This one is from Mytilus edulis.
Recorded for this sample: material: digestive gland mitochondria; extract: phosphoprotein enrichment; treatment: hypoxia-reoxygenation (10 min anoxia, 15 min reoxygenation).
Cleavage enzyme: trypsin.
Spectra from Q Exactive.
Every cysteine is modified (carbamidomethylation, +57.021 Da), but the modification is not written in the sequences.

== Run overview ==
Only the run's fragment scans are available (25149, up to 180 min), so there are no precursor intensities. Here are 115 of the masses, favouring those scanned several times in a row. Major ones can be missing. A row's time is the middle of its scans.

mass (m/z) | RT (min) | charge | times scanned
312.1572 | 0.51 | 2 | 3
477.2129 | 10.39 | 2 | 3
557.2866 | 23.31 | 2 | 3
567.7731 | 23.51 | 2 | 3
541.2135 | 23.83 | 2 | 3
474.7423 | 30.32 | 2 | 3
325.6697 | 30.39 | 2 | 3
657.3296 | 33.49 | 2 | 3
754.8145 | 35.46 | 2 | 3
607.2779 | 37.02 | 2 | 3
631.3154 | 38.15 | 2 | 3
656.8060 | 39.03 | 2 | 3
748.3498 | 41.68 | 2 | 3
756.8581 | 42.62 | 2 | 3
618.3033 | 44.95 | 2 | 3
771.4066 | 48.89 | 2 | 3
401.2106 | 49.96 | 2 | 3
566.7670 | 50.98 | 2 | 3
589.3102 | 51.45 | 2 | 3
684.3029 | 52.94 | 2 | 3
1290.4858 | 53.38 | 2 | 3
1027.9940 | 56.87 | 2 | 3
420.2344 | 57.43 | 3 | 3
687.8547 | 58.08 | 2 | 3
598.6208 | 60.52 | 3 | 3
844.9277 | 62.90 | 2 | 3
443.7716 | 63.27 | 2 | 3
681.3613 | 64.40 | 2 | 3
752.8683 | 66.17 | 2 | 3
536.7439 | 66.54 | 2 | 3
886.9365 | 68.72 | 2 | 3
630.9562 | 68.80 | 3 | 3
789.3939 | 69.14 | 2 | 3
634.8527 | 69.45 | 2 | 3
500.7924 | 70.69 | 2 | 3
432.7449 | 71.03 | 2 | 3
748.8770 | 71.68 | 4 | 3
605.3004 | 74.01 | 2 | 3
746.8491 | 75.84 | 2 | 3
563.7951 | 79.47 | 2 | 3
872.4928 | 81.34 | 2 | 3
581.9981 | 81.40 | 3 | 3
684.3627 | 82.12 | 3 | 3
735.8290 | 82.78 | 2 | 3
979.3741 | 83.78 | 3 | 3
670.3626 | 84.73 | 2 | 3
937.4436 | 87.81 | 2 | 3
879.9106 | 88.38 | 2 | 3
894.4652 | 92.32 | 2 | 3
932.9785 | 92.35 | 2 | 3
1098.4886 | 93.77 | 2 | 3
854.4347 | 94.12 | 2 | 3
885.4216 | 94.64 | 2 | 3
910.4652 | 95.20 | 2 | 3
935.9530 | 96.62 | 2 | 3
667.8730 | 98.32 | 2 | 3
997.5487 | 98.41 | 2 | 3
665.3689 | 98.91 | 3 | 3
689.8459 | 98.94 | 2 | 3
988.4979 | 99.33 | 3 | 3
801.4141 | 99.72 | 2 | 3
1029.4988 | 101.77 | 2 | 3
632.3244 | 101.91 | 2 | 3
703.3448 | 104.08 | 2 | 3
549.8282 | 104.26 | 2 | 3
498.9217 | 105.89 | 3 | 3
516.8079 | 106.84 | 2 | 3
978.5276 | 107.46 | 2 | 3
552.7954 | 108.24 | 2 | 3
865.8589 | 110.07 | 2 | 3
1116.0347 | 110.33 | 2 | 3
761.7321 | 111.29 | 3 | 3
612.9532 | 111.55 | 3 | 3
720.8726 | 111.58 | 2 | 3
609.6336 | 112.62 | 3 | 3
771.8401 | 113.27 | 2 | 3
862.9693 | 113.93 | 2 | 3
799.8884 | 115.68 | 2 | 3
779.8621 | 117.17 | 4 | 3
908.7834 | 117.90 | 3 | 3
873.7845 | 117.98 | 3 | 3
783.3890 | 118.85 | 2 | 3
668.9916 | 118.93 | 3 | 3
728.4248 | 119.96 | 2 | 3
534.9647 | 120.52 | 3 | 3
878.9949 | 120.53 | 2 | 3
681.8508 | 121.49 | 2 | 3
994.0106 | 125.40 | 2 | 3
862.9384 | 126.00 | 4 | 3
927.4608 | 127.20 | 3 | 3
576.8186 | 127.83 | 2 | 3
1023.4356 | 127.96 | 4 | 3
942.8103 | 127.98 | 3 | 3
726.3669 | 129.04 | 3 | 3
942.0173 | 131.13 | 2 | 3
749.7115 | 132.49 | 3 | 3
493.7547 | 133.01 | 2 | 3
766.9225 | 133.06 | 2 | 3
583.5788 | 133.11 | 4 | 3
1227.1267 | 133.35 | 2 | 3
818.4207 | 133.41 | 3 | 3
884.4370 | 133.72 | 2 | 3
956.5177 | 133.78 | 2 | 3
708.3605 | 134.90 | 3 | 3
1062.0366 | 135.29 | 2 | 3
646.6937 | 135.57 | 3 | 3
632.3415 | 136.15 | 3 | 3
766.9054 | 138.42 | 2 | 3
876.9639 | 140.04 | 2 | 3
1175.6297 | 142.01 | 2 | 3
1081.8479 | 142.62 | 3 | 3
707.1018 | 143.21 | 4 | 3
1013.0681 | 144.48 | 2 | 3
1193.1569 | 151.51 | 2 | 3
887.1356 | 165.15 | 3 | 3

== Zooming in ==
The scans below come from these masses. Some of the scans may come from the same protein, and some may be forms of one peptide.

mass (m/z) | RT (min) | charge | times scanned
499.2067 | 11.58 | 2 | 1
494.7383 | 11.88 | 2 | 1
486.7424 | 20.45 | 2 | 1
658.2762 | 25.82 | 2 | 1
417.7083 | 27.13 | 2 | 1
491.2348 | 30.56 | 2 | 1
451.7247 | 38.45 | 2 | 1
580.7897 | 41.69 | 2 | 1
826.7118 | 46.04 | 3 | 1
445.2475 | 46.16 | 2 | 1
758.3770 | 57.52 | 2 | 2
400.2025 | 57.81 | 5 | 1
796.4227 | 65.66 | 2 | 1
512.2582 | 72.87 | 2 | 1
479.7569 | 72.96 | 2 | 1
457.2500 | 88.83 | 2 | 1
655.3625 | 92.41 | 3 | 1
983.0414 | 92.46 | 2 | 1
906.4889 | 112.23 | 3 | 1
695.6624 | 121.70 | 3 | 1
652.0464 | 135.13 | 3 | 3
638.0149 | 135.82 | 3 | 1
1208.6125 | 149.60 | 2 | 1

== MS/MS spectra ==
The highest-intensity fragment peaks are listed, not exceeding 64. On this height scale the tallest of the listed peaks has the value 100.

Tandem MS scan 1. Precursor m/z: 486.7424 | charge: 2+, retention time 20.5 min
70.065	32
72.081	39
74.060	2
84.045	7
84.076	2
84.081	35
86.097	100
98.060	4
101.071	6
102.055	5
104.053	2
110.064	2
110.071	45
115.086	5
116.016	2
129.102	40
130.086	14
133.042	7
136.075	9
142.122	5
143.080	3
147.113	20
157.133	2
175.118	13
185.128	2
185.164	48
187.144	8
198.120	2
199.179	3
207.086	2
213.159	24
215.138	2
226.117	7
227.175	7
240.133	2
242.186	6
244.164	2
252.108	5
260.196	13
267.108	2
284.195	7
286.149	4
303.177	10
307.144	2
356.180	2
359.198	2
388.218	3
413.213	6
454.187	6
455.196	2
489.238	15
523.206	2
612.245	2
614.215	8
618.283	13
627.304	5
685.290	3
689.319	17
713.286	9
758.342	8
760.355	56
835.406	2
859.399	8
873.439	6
Sequence: HNAMCVIK
Est. probability: 0.99
Close rivals: -
Source protein: a variant or close relative of NOTCH3 (MEDL_51321, A0A8S3U9R7)
Peak labels: 72.081 -> V immonium, 84.081 -> K-NH3 immonium, 86.097 -> L/I immonium, 104.053 -> M immonium, 110.071 -> H immonium, 129.102 -> y1-H2O, 130.086 -> y1-NH3, 133.042 -> C(cam) immonium, 147.113 -> y1, 242.186 -> y2-H2O, 252.108 -> b2, 260.196 -> y2, 454.187 -> b4, 614.215 -> b5, 685.290 -> a6, 713.286 -> b6, 835.406 -> y7
Further peaks fit a co-eluting peptide: VIAAEGEQR/2 at m/z 486.76, with 175.118 -> y1, 213.159 -> b2, 284.195 -> b3, 303.177 -> y2, 489.238 -> y4, 618.283 -> y5, 689.319 -> y6, 760.355 -> y7, 873.439 -> y8

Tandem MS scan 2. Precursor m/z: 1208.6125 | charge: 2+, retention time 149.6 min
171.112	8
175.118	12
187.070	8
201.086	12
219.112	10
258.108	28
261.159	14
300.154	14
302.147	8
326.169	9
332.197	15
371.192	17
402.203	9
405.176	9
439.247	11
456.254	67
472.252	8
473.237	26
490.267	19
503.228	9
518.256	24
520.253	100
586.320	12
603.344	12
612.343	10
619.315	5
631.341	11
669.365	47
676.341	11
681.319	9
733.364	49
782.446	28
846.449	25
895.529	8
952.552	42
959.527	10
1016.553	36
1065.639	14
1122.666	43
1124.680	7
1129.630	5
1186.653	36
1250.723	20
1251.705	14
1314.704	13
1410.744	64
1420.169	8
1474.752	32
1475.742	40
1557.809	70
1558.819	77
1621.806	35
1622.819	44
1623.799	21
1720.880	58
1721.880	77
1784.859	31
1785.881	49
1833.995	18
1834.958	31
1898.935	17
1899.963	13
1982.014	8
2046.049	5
Sequence: LGEAFLYFCQGLGLIGGVPM[Oxidation]TR as its M+1 isotope
Est. probability: 0.95
Close rivals: -
Source protein: NDRG1 (MEDL_17547, A0A8S3R4N5)
Peak labels: 171.112 -> b2, 175.118 -> y1, 258.108 -> int(GEA), 300.154 -> b3, 332.197 -> int(AFL), 371.192 -> b4, 405.176 -> int(GEAF), 456.254 -> y4-CH4SO, 490.267 -> a5, 503.228 -> y4-NH3, 518.256 -> b5, 520.253 -> y4, 603.344 -> a6, 612.343 -> y6-CH4SO, 619.315 -> y5, 631.341 -> b6, 669.365 -> y7-CH4SO, 676.341 -> y6, 733.364 -> y7, 782.446 -> y8-CH4SO, 846.449 -> y8, 895.529 -> y9-CH4SO, 952.552 -> y10-CH4SO, 959.527 -> y9, 1016.553 -> y10, 1065.639 -> y11-CH4SO, 1129.630 -> y11, 1186.653 -> y12, 1314.704 -> y13, 1410.744 -> y14-CH4SO, 1474.752 -> y14, 1557.809 -> y15-CH4SO, 1558.819 -> y15-CH4SO 13C, 1621.806 -> y15, 1622.819 -> y15 13C, 1720.880 -> y16-CH4SO, 1721.880 -> b16-H2O, 1784.859 -> y16

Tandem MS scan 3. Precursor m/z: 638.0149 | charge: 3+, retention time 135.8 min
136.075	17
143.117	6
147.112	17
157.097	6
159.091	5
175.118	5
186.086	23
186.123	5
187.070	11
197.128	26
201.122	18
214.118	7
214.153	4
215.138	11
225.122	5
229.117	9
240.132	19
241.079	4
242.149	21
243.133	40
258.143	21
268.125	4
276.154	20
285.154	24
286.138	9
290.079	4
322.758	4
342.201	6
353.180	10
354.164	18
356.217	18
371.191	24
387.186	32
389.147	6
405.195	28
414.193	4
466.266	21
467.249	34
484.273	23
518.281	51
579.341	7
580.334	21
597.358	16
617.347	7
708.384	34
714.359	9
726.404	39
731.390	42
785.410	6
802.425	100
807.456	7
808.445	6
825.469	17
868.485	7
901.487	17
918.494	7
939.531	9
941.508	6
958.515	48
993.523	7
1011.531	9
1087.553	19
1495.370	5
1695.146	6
Sequence: QLELLEVEGVANVIEEK
Est. probability: 0.99
Close rivals: -
Source protein: NDRG1 (MEDL_17547, A0A8S3R4N5)
Peak labels: 147.112 -> y1, 157.097 -> int(GV), 186.086 -> int(AN), 186.123 -> int(NV-CO), 187.070 -> int(EG), 201.122 -> int(EV-CO), 214.118 -> int(NV), 214.153 -> a2, 215.138 -> int(LE-CO), 225.122 -> b2-NH3, 229.117 -> int(EV), 242.149 -> b2, 243.133 -> int(LE), 258.143 -> y2-H2O, 276.154 -> y2, 285.154 -> int(VAN), 286.138 -> int(VEG), 342.201 -> int(LEV), 353.180 -> b3-H2O, 354.164 -> b3-NH3, 356.217 -> int(LEL), 371.191 -> b3, 387.186 -> y3-H2O, 405.195 -> y3, 466.266 -> b4-H2O, 467.249 -> b4-NH3, 484.273 -> b4, 518.281 -> y4, 580.334 -> b5-NH3, 597.358 -> b5, 617.347 -> y5, 708.384 -> b6-H2O, 714.359 -> y6-NH3, 726.404 -> b6, 731.390 -> y6, 802.425 -> y7, 807.456 -> b7-H2O, 808.445 -> b7-NH3, 825.469 -> b7, 901.487 -> y8, 958.515 -> y9, 993.523 -> b9-H2O, 1011.531 -> b9, 1087.553 -> y10

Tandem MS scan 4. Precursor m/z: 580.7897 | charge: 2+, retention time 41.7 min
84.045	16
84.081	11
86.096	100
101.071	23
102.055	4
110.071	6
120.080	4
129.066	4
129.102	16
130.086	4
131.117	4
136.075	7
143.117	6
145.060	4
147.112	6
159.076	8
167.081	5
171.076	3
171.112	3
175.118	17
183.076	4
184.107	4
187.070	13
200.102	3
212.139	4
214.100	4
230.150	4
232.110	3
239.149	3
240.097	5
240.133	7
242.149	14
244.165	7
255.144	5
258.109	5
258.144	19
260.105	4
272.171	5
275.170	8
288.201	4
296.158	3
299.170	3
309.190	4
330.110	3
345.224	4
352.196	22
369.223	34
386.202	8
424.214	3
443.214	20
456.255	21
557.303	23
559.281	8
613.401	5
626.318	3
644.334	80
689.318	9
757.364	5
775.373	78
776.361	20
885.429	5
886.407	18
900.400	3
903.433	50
Sequence: SGIQMSTSPPR
Est. probability: 0.99
Close rivals: -
Source protein: NDRG1 (MEDL_17547, A0A8S3R4N5)
Peak labels: 84.045 -> Q-NH3 immonium, 86.096 -> L/I immonium, 101.071 -> Q immonium, 143.117 -> int(GI-CO), 145.060 -> b2, 171.112 -> int(GI), 175.118 -> y1, 230.150 -> a3, 232.110 -> int(QM-CO), 240.133 -> b3-H2O, 242.149 -> int(IQ), 255.144 -> y2-NH3, 258.144 -> b3, 260.105 -> int(QM), 272.171 -> y2, 299.170 -> int(GIQ), 352.196 -> y3-NH3, 369.223 -> y3, 386.202 -> b4, 443.214 -> y8-H2O^2+, 456.255 -> y4, 557.303 -> y5, 626.318 -> y6-H2O, 644.334 -> y6, 757.364 -> y7-H2O, 775.373 -> y7, 885.429 -> y8-H2O, 886.407 -> y8-NH3, 903.433 -> y8

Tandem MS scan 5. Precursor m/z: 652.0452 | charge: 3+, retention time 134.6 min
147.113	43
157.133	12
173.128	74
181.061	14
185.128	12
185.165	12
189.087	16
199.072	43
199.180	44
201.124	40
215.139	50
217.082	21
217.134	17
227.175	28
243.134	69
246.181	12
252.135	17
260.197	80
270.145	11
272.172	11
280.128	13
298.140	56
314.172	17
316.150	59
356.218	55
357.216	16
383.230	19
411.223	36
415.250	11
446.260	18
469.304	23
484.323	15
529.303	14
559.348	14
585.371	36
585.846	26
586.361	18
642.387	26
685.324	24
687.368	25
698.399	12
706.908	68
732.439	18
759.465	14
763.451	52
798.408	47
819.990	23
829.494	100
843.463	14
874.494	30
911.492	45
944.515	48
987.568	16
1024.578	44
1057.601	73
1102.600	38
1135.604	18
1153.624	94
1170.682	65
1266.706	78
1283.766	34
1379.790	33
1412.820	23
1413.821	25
Sequence: ALELEATSPIVPFTVIPR as its M+1 isotope
Est. probability: 0.90
Close rivals: -
Source protein: TTC7 (MEDL_64937, A0A8S3VAK3)
Peak labels: 157.133 -> a2, 185.128 -> b2, 272.172 -> y2, 314.172 -> b3, 415.250 -> y7^2+, 484.323 -> y4, 585.371 -> y5, 732.439 -> y6, 829.494 -> y7

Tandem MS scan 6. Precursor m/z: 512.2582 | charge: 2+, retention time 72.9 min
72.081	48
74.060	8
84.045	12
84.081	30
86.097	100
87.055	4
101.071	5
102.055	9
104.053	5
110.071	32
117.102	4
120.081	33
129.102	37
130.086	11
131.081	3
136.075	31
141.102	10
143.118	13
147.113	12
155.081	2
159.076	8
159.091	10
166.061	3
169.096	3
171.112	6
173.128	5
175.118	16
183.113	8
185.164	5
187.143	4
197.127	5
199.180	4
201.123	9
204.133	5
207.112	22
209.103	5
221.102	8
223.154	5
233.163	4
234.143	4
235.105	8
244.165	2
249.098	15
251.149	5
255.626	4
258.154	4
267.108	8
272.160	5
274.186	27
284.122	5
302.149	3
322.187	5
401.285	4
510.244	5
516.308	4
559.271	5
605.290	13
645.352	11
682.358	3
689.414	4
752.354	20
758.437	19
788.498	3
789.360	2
Sequence: TGLFTDDVR
Est. probability: 0.99
Close rivals: -
Source protein: DCTN3 (MEDL_37441, A0A8S3SUE6)
Peak labels: 72.081 -> V immonium, 74.060 -> a1, 86.097 -> L/I immonium, 120.081 -> F immonium, 131.081 -> a2, 159.076 -> b2, 175.118 -> y1, 244.165 -> a3, 272.160 -> b3, 274.186 -> y2, 605.290 -> y5, 752.354 -> y6

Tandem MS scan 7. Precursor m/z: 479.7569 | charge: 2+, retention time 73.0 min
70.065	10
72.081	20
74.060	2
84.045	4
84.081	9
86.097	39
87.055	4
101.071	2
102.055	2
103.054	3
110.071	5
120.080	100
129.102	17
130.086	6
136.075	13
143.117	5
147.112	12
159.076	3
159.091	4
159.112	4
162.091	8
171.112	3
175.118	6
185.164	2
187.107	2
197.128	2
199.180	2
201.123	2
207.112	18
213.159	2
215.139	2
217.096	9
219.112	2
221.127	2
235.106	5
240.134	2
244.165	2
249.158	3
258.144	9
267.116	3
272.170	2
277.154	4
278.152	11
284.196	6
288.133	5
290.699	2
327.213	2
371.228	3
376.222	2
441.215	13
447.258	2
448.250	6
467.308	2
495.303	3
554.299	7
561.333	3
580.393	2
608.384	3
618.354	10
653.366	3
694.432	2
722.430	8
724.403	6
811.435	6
Sequence: FSAVIYMK
Est. probability: 0.99
Close rivals: -
Source protein: NOTCH3 (MEDL_51321, A0A8S3U9R7)
Peak labels: 72.081 -> V immonium, 84.081 -> K-NH3 immonium, 86.097 -> L/I immonium, 120.080 -> F immonium, 129.102 -> y1-H2O, 130.086 -> y1-NH3, 136.075 -> Y immonium, 143.117 -> int(AV-CO), 147.112 -> y1, 159.076 -> int(SA), 171.112 -> int(AV), 185.164 -> int(VI-CO), 207.112 -> a2, 213.159 -> int(VI), 217.096 -> b2-H2O, 235.106 -> b2, 240.134 -> int(SAV-H2O), 249.158 -> int(IY-CO), 258.144 -> int(SAV), 277.154 -> int(IY), 278.152 -> y2, 284.196 -> int(AVI), 288.133 -> b3-H2O, 371.228 -> int(SAVI), 376.222 -> int(VIY), 441.215 -> y3, 447.258 -> int(AVIY), 554.299 -> y4, 653.366 -> y5, 724.403 -> y6, 811.435 -> y7

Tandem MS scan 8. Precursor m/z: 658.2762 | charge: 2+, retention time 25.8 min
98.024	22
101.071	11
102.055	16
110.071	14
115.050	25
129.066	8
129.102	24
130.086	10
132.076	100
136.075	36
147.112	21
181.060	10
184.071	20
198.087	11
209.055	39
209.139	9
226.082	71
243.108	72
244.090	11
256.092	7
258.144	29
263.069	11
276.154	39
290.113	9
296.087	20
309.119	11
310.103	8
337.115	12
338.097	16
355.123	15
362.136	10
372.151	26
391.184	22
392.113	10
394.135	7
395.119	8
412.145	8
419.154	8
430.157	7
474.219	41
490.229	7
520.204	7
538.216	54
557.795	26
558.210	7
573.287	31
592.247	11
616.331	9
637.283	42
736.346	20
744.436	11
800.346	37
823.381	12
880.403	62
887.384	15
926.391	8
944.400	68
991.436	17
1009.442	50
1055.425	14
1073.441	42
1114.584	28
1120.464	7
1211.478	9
Sequence: NQEGSYVM[Oxidation]DEK
Est. probability: 0.99
Close rivals: -
Source protein: NOTCH3 (MEDL_51321, A0A8S3U9R7)
Peak labels: 101.071 -> Q immonium, 102.055 -> E immonium, 129.102 -> y1-H2O, 130.086 -> y1-NH3, 136.075 -> Y immonium, 147.112 -> y1, 226.082 -> b2-NH3, 243.108 -> b2, 258.144 -> y2-H2O, 263.069 -> int(M[Oxidation]D), 276.154 -> y2, 355.123 -> b3-NH3, 362.136 -> int(VM[Oxidation]D), 372.151 -> b3, 391.184 -> y3, 392.113 -> int(M[Oxidation]DE), 412.145 -> b4-NH3, 474.219 -> y4-CH4SO, 520.204 -> y4-H2O, 538.216 -> y4, 573.287 -> y5-CH4SO, 592.247 -> y10-H2O^2+, 637.283 -> y5, 736.346 -> y6-CH4SO, 800.346 -> y6, 823.381 -> y7-CH4SO, 880.403 -> y8-CH4SO, 887.384 -> y7, 926.391 -> y8-H2O, 944.400 -> y8, 1009.442 -> y9-CH4SO, 1055.425 -> y9-H2O, 1073.441 -> y9

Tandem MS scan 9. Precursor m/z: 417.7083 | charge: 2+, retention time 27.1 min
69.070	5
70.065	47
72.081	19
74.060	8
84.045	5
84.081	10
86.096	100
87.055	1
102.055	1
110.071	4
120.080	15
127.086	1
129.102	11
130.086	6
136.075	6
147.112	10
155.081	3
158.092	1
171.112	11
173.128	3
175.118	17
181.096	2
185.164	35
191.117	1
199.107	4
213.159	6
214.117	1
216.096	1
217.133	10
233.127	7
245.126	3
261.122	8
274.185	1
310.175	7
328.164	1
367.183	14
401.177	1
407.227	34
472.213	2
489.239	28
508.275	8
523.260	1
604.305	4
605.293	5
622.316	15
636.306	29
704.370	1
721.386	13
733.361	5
Sequence: TPFAQDR
Est. probability: 0.98
Close rivals: -
Source protein: Anion exchange protein (MEDL_56177, A0A8S3UE37)
Peak labels: 70.065 -> P immonium, 74.060 -> a1, 84.045 -> Q-NH3 immonium, 120.080 -> F immonium, 158.092 -> y1-NH3, 171.112 -> a2, 175.118 -> y1, 181.096 -> b2-H2O, 199.107 -> b2, 245.126 -> y4^2+, 328.164 -> b3-H2O, 367.183 -> y6^2+, 401.177 -> y3-NH3, 472.213 -> y4-NH3, 489.239 -> y4, 636.306 -> y5, 733.361 -> y6
Further peaks fit a co-eluting peptide: IVNTPYK/2 at m/z 417.74, with 147.112 -> y1, 213.159 -> b2, 310.175 -> y2, 407.227 -> y3, 508.275 -> y4, 622.316 -> y5, 721.386 -> y6

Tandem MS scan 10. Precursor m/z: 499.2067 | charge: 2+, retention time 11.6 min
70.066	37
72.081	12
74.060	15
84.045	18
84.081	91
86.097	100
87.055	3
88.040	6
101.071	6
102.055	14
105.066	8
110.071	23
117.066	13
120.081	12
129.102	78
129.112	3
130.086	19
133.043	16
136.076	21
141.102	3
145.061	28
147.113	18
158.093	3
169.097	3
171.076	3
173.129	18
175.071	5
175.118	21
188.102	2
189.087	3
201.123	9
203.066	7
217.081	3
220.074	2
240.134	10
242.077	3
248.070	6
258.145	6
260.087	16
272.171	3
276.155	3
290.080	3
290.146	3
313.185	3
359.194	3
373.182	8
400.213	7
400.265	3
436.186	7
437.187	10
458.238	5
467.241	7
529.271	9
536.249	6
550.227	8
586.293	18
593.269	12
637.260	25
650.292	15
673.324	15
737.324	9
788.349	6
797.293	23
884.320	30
Sequence: LSCSNCEK
Est. probability: 0.99
Close rivals: -
Source protein: NOTCH3 (MEDL_51321, A0A8S3U9R7)
Peak labels: 84.045 -> E-H2O immonium, 84.081 -> K-NH3 immonium, 86.097 -> L/I immonium, 87.055 -> N immonium, 102.055 -> E immonium, 129.102 -> y1-H2O, 130.086 -> y1-NH3, 133.043 -> C(cam) immonium, 147.113 -> y1, 173.129 -> a2, 201.123 -> b2, 258.145 -> y2-H2O, 276.155 -> y2, 436.186 -> y3, 550.227 -> y4, 637.260 -> y5, 797.293 -> y6, 884.320 -> y7

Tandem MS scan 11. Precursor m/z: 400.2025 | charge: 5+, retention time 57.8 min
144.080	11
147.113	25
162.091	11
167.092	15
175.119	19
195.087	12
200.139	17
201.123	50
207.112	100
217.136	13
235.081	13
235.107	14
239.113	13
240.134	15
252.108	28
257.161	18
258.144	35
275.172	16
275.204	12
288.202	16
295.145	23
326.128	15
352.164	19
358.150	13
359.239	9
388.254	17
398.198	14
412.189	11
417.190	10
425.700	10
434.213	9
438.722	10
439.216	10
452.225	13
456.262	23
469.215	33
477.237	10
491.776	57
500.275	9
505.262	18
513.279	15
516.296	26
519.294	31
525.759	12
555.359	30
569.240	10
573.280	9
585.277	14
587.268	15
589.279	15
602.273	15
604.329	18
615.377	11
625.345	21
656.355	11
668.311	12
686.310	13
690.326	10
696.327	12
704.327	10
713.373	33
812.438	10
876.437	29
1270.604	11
Sequence: ASFNHTVHNLYGHMLQK
Est. probability: 0.90
Close rivals: -
Source protein: NDRG1 (MEDL_17547, A0A8S3R4N5)
Peak labels: 147.113 -> y1, 257.161 -> y2-H2O, 258.144 -> y2-NH3, 275.172 -> y2, 388.254 -> y3, 438.722 -> y7^2+, 519.294 -> y4, 656.355 -> y5, 713.373 -> y6, 876.437 -> y7

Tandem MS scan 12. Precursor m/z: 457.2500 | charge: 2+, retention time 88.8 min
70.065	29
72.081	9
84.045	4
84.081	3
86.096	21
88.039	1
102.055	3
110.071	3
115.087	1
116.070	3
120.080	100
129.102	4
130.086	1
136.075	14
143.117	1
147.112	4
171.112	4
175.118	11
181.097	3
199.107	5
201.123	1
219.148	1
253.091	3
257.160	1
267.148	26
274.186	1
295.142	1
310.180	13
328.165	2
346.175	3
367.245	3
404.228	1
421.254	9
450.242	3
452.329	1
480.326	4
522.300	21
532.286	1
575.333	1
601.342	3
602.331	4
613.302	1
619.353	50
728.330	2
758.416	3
Sequence: FFPTFVR
Est. probability: 0.99
Close rivals: -
Source protein: Anion exchange protein (MEDL_56177, A0A8S3UE37)
Peak labels: 70.065 -> P immonium, 72.081 -> V immonium, 120.080 -> F immonium, 171.112 -> int(PT-CO), 175.118 -> y1, 181.097 -> int(PT-H2O), 199.107 -> int(PT), 257.160 -> y2-NH3, 267.148 -> a2, 274.186 -> y2, 295.142 -> b2, 310.180 -> y5^2+, 328.165 -> int(FPT-H2O), 346.175 -> int(FPT), 404.228 -> y3-NH3, 421.254 -> y3, 522.300 -> y4, 601.342 -> y5-H2O, 602.331 -> y5-NH3, 619.353 -> y5

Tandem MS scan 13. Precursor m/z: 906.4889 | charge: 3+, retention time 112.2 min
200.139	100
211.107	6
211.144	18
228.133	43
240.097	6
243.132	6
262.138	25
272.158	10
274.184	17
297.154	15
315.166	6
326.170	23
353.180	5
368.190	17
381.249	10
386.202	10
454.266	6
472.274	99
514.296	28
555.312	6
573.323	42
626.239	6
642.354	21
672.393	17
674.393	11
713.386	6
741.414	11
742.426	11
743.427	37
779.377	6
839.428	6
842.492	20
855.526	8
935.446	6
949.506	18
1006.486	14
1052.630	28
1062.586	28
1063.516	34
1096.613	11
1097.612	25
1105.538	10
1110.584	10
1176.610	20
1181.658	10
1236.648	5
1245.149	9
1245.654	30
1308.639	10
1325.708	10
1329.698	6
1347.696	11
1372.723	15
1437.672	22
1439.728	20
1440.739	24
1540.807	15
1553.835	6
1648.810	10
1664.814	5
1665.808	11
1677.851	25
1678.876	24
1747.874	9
Sequence: NISALELQAVHTEEEPLVAVTPIDK as its M+1 isotope
Est. probability: 0.98
Close rivals: -
Source protein: a variant or close relative of NOTCH3 (MEDL_51321, A0A8S3U9R7)
Peak labels: 200.139 -> a2, 211.107 -> b2-NH3, 211.144 -> int(PL), 228.133 -> b2, 243.132 -> int(LE), 262.138 -> y2, 272.158 -> int(ISA), 297.154 -> b3-H2O, 315.166 -> b3, 326.170 -> int(PID), 368.190 -> b4-H2O, 381.249 -> int(PLVA), 386.202 -> b4, 454.266 -> y4-H2O, 472.274 -> y4, 555.312 -> y5-H2O, 573.323 -> y5, 672.393 -> y6, 741.414 -> b7, 743.427 -> y7, 839.428 -> y15^2+, 842.492 -> y8, 1052.630 -> y10, 1181.658 -> y11, 1236.648 -> y23-NH3^2+, 1245.149 -> y23^2+, 1245.654 -> y23^2+ 13C, 1540.807 -> y14, 1664.814 -> b15, 1665.808 -> b15 13C, 1677.851 -> y15

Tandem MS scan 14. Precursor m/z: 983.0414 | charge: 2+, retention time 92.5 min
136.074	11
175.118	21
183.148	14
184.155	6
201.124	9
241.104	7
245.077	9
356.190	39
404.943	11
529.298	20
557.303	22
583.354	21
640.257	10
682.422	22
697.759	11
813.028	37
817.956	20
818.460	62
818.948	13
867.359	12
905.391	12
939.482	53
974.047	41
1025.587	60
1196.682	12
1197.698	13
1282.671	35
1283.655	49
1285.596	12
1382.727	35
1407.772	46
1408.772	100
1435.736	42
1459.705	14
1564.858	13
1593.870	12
Sequence: LSEARPIGDLTEVPLPTR as its M+1 isotope
Est. probability: 0.90
Close rivals: -
Source protein: Anion exchange protein (MEDL_56177, A0A8S3UE37)
Peak labels: 175.118 -> y1, 201.124 -> b2, 356.190 -> y3-NH3, 557.303 -> b5, 583.354 -> y5, 682.422 -> y6, 817.956 -> y15^2+, 818.460 -> y15^2+ 13C, 939.482 -> b9, 974.047 -> precursor-NH3^2+, 1025.587 -> y9, 1282.671 -> b12, 1407.772 -> y13, 1408.772 -> y13 13C

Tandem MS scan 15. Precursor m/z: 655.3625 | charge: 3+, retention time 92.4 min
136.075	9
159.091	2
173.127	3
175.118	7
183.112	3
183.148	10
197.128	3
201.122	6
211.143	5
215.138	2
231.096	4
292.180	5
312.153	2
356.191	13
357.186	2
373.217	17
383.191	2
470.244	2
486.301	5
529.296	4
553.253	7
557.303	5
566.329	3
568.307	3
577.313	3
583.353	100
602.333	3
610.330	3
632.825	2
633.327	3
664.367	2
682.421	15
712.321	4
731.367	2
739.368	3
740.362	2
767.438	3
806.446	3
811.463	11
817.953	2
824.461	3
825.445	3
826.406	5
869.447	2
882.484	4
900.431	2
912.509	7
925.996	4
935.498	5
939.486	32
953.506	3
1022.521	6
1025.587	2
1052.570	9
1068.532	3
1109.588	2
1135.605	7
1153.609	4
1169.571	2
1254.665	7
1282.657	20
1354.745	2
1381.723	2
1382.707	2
Sequence: LSEARPIGDLTEVPLPTR
Est. probability: 0.99
Close rivals: -
Source protein: Anion exchange protein (MEDL_56177, A0A8S3UE37)
Peak labels: 173.127 -> a2, 175.118 -> y1, 183.112 -> b2-H2O, 183.148 -> int(PI-CO), 197.128 -> int(VP), 201.122 -> b2, 211.143 -> int(PI), 215.138 -> int(LT), 231.096 -> int(TE), 292.180 -> y5^2+, 312.153 -> b3-H2O, 356.191 -> y3-NH3, 357.186 -> int(EAR), 373.217 -> y3, 383.191 -> b4-H2O, 470.244 -> b9^2+, 486.301 -> y4, 557.303 -> b5, 566.329 -> y5-NH3, 568.307 -> b11-H2O^2+, 577.313 -> b11^2+, 583.353 -> y5, 632.825 -> b12-H2O^2+, 633.327 -> b12-H2O^2+ 13C, 682.421 -> y6, 767.438 -> b7, 806.446 -> b8-H2O, 811.463 -> y7, 817.953 -> y15^2+, 824.461 -> b8, 882.484 -> y16^2+, 912.509 -> y8, 925.996 -> y17^2+, 939.486 -> b9, 1025.587 -> y9, 1052.570 -> b10, 1135.605 -> b11-H2O, 1153.609 -> b11, 1254.665 -> a12, 1282.657 -> b12, 1381.723 -> b13

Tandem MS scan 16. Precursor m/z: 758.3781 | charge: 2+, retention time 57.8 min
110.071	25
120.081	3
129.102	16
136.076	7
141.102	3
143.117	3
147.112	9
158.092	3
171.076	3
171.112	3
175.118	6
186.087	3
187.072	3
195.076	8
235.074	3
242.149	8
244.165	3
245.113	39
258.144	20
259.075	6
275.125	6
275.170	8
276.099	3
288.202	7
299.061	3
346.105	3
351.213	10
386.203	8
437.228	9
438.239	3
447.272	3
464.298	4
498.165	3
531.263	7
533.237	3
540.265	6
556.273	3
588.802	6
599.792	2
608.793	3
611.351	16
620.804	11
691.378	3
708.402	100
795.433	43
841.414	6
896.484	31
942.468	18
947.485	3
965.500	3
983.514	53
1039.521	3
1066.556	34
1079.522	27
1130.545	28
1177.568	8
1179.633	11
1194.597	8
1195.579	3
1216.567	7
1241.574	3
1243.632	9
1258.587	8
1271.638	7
Against scan 4, the neutral mass is about 355.18 Da heavier. The peaks in common include scan 4's b3 and b4. Moved by the same mass: that scan's y7 to 1130.545 (y10 here).
Sequence: SGIQM[Oxidation]STSPPRIPE
Est. probability: 0.99
Close rivals: -
Source protein: NDRG1 (MEDL_17547, A0A8S3R4N5)
Peak labels: 143.117 -> int(GI-CO), 171.112 -> int(GI), 235.074 -> int(M[Oxidation]S), 242.149 -> int(IQ), 245.113 -> y2, 258.144 -> b3, 276.099 -> int(QM[Oxidation]), 351.213 -> int(PPR), 386.203 -> b4, 464.298 -> int(PPRI), 533.237 -> b5, 556.273 -> b6-CH4SO, 611.351 -> y5, 620.804 -> y11-H2O^2+, 691.378 -> y6-NH3, 708.402 -> y6, 795.433 -> y7, 896.484 -> y8, 965.500 -> y9-H2O, 983.514 -> y9, 1066.556 -> y10-CH4SO, 1130.545 -> y10, 1241.574 -> y11-NH3, 1271.638 -> b12

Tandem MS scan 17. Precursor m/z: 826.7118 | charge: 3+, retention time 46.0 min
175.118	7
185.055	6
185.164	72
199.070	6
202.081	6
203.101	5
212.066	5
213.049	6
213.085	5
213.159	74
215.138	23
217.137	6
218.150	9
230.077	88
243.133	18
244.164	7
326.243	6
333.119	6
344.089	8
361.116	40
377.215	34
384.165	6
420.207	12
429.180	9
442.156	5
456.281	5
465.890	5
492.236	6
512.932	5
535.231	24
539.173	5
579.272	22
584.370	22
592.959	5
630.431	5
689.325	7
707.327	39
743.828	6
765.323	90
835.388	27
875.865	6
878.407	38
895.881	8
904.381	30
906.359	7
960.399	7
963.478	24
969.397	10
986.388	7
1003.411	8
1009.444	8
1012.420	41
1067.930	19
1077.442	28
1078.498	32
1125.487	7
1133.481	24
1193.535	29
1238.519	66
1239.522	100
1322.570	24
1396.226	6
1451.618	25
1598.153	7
Sequence: LVIESEGGNQEEDDKQQSDTTR
Est. probability: 0.99
Close rivals: -
Source protein: NOTCH3 (MEDL_51321, A0A8S3U9R7)
Peak labels: 175.118 -> y1, 185.164 -> a2, 203.101 -> int(TT), 213.159 -> b2, 215.138 -> int(IE-CO), 243.133 -> int(IE), 326.243 -> b3, 377.215 -> y3, 492.236 -> y4, 579.272 -> y5, 689.325 -> y6-H2O, 707.327 -> y6, 835.388 -> y7, 875.865 -> y15^2+, 895.881 -> y16-NH3^2+, 904.381 -> y16^2+, 960.399 -> y17-NH3^2+, 963.478 -> y8, 1003.411 -> y18-H2O^2+, 1012.420 -> y18^2+, 1067.930 -> y19-H2O^2+, 1078.498 -> y9, 1133.481 -> y20^2+, 1193.535 -> y10, 1322.570 -> y11, 1451.618 -> y12

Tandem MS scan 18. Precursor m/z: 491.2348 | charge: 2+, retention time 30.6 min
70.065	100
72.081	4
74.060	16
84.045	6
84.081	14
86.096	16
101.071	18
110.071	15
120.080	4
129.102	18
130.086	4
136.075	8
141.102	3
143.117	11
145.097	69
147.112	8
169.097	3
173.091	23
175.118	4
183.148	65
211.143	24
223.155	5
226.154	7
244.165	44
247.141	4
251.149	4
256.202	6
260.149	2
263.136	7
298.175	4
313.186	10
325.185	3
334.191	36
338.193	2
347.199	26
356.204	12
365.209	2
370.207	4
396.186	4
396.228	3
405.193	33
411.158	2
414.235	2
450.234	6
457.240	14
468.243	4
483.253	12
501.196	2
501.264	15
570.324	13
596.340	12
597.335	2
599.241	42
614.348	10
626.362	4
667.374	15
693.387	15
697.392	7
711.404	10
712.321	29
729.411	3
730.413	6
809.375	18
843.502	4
Sequence: TAPLSTS[Phospho]PK
Est. probability: 0.98
Close rivals: -
Source protein: NDRG1 (MEDL_17547, A0A8S3R4N5)
Peak labels: 70.065 -> P immonium, 74.060 -> a1, 84.081 -> K-NH3 immonium, 86.096 -> L/I immonium, 129.102 -> y1-H2O, 130.086 -> y1-NH3, 141.102 -> int(AP-CO), 145.097 -> a2, 147.112 -> y1, 169.097 -> int(AP), 173.091 -> b2, 183.148 -> int(PL-CO), 211.143 -> int(PL), 226.154 -> y2-H2O, 244.165 -> y2, 298.175 -> int(PLS), 313.186 -> y3-H3PO4, 356.204 -> y7-H3PO4^2+, 396.186 -> y7-H2O^2+, 405.193 -> y7^2+, 411.158 -> y3, 414.235 -> y4-H3PO4, 501.264 -> y5-H3PO4, 599.241 -> y5, 614.348 -> y6-H3PO4, 711.404 -> y7-H3PO4, 712.321 -> y6, 809.375 -> y7

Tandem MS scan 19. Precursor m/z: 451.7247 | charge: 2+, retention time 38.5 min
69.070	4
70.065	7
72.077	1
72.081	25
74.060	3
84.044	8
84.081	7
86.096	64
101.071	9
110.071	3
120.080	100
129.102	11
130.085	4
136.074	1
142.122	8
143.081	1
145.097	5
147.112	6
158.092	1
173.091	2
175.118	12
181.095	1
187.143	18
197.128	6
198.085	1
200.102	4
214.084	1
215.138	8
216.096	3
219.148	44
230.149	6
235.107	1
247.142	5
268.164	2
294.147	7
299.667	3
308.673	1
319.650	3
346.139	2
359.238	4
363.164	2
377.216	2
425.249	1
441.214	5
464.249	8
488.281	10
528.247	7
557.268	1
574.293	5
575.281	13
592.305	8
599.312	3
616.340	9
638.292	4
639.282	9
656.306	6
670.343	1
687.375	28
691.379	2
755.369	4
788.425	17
Sequence: FVQSFM[Oxidation]K
Est. probability: 0.99
Close rivals: -
Source protein: NDRG1 (MEDL_17547, A0A8S3R4N5)
Peak labels: 72.081 -> V immonium, 84.044 -> Q-NH3 immonium, 84.081 -> K-NH3 immonium, 101.071 -> Q immonium, 120.080 -> F immonium, 129.102 -> y1-H2O, 130.085 -> y1-NH3, 147.112 -> y1, 198.085 -> int(QS-H2O), 216.096 -> int(QS), 219.148 -> a2, 230.149 -> y2-CH4SO, 235.107 -> int(SF), 247.142 -> b2, 294.147 -> y2, 319.650 -> y5-H2O^2+, 363.164 -> int(QSF), 377.216 -> y3-CH4SO, 441.214 -> y3, 464.249 -> y4-CH4SO, 528.247 -> y4, 592.305 -> y5-CH4SO, 638.292 -> y5-H2O, 639.282 -> y5-NH3, 656.306 -> y5, 755.369 -> y6

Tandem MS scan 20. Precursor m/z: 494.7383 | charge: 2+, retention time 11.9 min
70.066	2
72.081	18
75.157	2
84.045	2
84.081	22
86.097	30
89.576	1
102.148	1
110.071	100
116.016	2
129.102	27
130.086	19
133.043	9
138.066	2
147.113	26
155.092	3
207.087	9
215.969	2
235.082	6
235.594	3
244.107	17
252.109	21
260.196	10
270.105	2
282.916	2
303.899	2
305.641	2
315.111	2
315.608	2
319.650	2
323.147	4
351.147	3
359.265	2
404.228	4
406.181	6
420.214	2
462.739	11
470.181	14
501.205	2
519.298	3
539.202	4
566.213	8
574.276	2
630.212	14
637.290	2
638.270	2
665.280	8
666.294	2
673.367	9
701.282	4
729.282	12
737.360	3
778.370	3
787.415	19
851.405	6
Against scan 1, this peptide measures about 15.99 Da heavier. The peaks in common include that scan's b2, y1 and y2. Shifted by that mass: that scan's b4 to 470.181, b5 to 630.212, b6 to 729.282, y7 to 851.405.
Sequence: HNAM[Oxidation]CVIK
Est. probability: 0.99
Close rivals: -
Source protein: a variant or close relative of NOTCH3 (MEDL_51321, A0A8S3U9R7)
Peak labels: 72.081 -> V immonium, 84.081 -> K-NH3 immonium, 86.097 -> L/I immonium, 110.071 -> H immonium, 129.102 -> y1-H2O, 130.086 -> y1-NH3, 133.043 -> C(cam) immonium, 147.113 -> y1, 235.082 -> b2-NH3, 235.594 -> b4^2+, 252.109 -> b2, 260.196 -> y2, 315.608 -> b5^2+, 323.147 -> b3, 359.265 -> y3, 406.181 -> b4-CH4SO, 462.739 -> precursor-CH4SO^2+, 470.181 -> b4, 519.298 -> y4, 566.213 -> b5-CH4SO, 630.212 -> b5, 665.280 -> b6-CH4SO, 673.367 -> y6-CH4SO, 701.282 -> a6, 729.282 -> b6, 737.360 -> y6, 778.370 -> b7-CH4SO, 787.415 -> y7-CH4SO, 851.405 -> y7

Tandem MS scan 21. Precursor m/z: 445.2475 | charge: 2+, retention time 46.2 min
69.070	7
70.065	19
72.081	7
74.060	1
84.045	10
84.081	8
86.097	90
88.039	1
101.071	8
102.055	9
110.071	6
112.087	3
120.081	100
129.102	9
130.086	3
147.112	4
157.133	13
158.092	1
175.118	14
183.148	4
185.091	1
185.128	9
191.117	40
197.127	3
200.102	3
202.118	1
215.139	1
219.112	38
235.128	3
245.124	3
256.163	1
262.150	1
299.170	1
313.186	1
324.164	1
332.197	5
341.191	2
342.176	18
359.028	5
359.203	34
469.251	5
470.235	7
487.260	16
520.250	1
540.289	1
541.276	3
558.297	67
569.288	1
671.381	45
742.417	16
Sequence: FAIAQPSR
Est. probability: 0.99
Close rivals: -
Source protein: NDRG1 (MEDL_17547, A0A8S3R4N5)
Peak labels: 70.065 -> P immonium, 84.045 -> Q-NH3 immonium, 86.097 -> L/I immonium, 101.071 -> Q immonium, 112.087 -> R-NH3 immonium, 120.081 -> F immonium, 157.133 -> int(AI-CO), 158.092 -> y1-NH3, 175.118 -> y1, 185.091 -> int(PS), 185.128 -> int(AI), 191.117 -> a2, 200.102 -> int(AQ), 219.112 -> b2, 235.128 -> y4-H2O^2+, 245.124 -> y2-NH3, 256.163 -> int(AIA), 262.150 -> y2, 313.186 -> int(IAQ), 332.197 -> b3, 341.191 -> y3-H2O, 342.176 -> y3-NH3, 359.203 -> y3, 469.251 -> y4-H2O, 470.235 -> y4-NH3, 487.260 -> y4, 540.289 -> y5-H2O, 541.276 -> y5-NH3, 558.297 -> y5, 671.381 -> y6, 742.417 -> y7

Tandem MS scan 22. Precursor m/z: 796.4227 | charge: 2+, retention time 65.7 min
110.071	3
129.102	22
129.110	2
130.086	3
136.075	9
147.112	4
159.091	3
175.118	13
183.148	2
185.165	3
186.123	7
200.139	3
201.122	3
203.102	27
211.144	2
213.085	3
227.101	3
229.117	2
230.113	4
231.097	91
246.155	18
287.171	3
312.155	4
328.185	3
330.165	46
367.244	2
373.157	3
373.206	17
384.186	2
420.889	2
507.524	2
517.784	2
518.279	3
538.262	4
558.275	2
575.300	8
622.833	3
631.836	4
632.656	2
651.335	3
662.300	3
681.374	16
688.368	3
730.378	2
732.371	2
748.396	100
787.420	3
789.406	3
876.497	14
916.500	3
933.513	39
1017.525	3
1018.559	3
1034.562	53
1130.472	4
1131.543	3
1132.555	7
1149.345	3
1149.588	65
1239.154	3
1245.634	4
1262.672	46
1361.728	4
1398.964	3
Sequence: TEVLDTGKPIYEAR
Est. probability: 0.99
Close rivals: -
Source protein: ALDH9A1 (MEDL_46544, A0A8S3TJM8)
Peak labels: 136.075 -> Y immonium, 175.118 -> y1, 183.148 -> int(PI-CO), 186.123 -> int(GK), 201.122 -> int(EV-CO), 203.102 -> a2, 211.144 -> int(PI), 213.085 -> b2-H2O, 229.117 -> int(EV), 231.097 -> b2, 246.155 -> y2, 287.171 -> int(TGK), 312.155 -> b3-H2O, 328.185 -> int(VLD), 330.165 -> b3, 517.784 -> y9^2+, 538.262 -> y4, 558.275 -> b5, 575.300 -> y10^2+, 622.833 -> y11-H2O^2+, 631.836 -> y11^2+, 681.374 -> y12^2+, 730.378 -> y6-H2O, 748.396 -> y6, 787.420 -> precursor-H2O^2+, 876.497 -> y7, 933.513 -> y8, 1017.525 -> y9-NH3, 1034.562 -> y9, 1132.555 -> y10-NH3, 1149.588 -> y10, 1245.634 -> y11-NH3, 1262.672 -> y11, 1361.728 -> y12

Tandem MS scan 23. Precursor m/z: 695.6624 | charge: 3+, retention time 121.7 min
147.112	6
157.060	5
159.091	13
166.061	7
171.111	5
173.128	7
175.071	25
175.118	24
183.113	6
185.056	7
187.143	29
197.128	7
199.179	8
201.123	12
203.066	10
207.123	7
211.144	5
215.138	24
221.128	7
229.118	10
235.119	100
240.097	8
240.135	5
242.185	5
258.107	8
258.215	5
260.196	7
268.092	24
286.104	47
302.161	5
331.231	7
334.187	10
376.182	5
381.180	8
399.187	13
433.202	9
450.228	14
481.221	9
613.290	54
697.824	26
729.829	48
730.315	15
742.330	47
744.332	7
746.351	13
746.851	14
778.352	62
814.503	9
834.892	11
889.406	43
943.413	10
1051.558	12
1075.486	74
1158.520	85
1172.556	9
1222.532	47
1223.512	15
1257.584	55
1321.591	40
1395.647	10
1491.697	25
Sequence: DSTLIPHVM[Oxidation]WFEYTSSR
Est. probability: 0.99
Close rivals: -
Source protein: Dolichyldiphosphatase (MEDL_6285, A0A8S3QAS3)
Peak labels: 159.091 -> W immonium, 175.071 -> a2, 175.118 -> y1, 185.056 -> b2-H2O, 187.143 -> int(TL-CO), 197.128 -> int(TL-H2O), 203.066 -> b2, 207.123 -> int(PH-CO), 211.144 -> int(IP), 215.138 -> int(TL), 235.119 -> int(PH), 286.104 -> b3-H2O, 334.187 -> int(PHV), 399.187 -> b4-H2O, 433.202 -> y4-NH3, 450.228 -> y4, 481.221 -> int(PHVM[Oxidation]), 613.290 -> y5, 697.824 -> y11-CH4SO^2+, 729.829 -> y11^2+, 742.330 -> y6, 746.351 -> y12-CH4SO^2+, 746.851 -> y12-CH4SO^2+ 13C, 778.352 -> y12^2+, 834.892 -> y13^2+, 889.406 -> y7, 1075.486 -> y8, 1158.520 -> y9-CH4SO, 1222.532 -> y9, 1257.584 -> y10-CH4SO, 1321.591 -> y10, 1491.697 -> y12-CH4SO

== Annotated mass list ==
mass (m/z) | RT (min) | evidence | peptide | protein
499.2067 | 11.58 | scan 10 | LSCSNCEK | NOTCH3 (A0A8S3U9R7)
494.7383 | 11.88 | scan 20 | HNAM[Oxidation]CVIK | a variant or close relative of NOTCH3 (A0A8S3U9R7)
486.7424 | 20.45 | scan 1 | HNAMCVIK | a variant or close relative of NOTCH3 (A0A8S3U9R7)
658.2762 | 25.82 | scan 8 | NQEGSYVM[Oxidation]DEK | NOTCH3 (A0A8S3U9R7)
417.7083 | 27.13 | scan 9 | TPFAQDR | Anion exchange protein (A0A8S3UE37)
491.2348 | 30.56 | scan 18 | TAPLSTS[Phospho]PK | NDRG1 (A0A8S3R4N5)
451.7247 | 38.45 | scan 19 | FVQSFM[Oxidation]K | NDRG1 (A0A8S3R4N5)
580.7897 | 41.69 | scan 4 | SGIQMSTSPPR | NDRG1 (A0A8S3R4N5)
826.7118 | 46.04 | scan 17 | LVIESEGGNQEEDDKQQSDTTR | NOTCH3 (A0A8S3U9R7)
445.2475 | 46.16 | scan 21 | FAIAQPSR | NDRG1 (A0A8S3R4N5)
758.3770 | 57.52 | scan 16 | SGIQM[Oxidation]STSPPRIPE | NDRG1 (A0A8S3R4N5)
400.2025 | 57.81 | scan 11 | ASFNHTVHNLYGHMLQK | NDRG1 (A0A8S3R4N5)
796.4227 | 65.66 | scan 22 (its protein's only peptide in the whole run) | TEVLDTGKPIYEAR | ALDH9A1 (A0A8S3TJM8) (rests on one peptide)
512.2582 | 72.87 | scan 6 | TGLFTDDVR | DCTN3 (A0A8S3SUE6)
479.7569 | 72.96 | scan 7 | FSAVIYMK | NOTCH3 (A0A8S3U9R7)
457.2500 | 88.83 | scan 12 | FFPTFVR | Anion exchange protein (A0A8S3UE37)
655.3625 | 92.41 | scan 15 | LSEARPIGDLTEVPLPTR | Anion exchange protein (A0A8S3UE37)
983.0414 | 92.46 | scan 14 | LSEARPIGDLTEVPLPTR as its M+1 isotope | Anion exchange protein (A0A8S3UE37)
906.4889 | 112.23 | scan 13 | NISALELQAVHTEEEPLVAVTPIDK as its M+1 isotope | a variant or close relative of NOTCH3 (A0A8S3U9R7)
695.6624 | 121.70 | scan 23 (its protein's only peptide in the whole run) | DSTLIPHVM[Oxidation]WFEYTSSR | Dolichyldiphosphatase (A0A8S3QAS3) (rests on one peptide)
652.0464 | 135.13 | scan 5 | ALELEATSPIVPFTVIPR as its M+1 isotope | TTC7 (A0A8S3VAK3)
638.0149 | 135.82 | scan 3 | QLELLEVEGVANVIEEK | NDRG1 (A0A8S3R4N5)
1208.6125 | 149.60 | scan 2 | LGEAFLYFCQGLGLIGGVPM[Oxidation]TR as its M+1 isotope | NDRG1 (A0A8S3R4N5)

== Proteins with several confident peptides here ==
- Scans 1, 7, 8, 10, 13, 17 and 20: 6 peptides of NOTCH3 (MEDL_51321, A0A8S3U9R7) or of its close relatives.
- Scans 2, 3, 4, 11, 16, 18, 19 and 21: 8 peptides of NDRG1 (MEDL_17547, A0A8S3R4N5). These scans cover residues 126-133, 215-221, 244-260, 265-281, 285-306 and 344-366 of its 366 residues.
- Scans 9, 12, 14 and 15: 3 peptides of Anion exchange protein (MEDL_56177, A0A8S3UE37). These scans cover residues 314-331, 736-742 and 1079-1085 of its 1140 residues.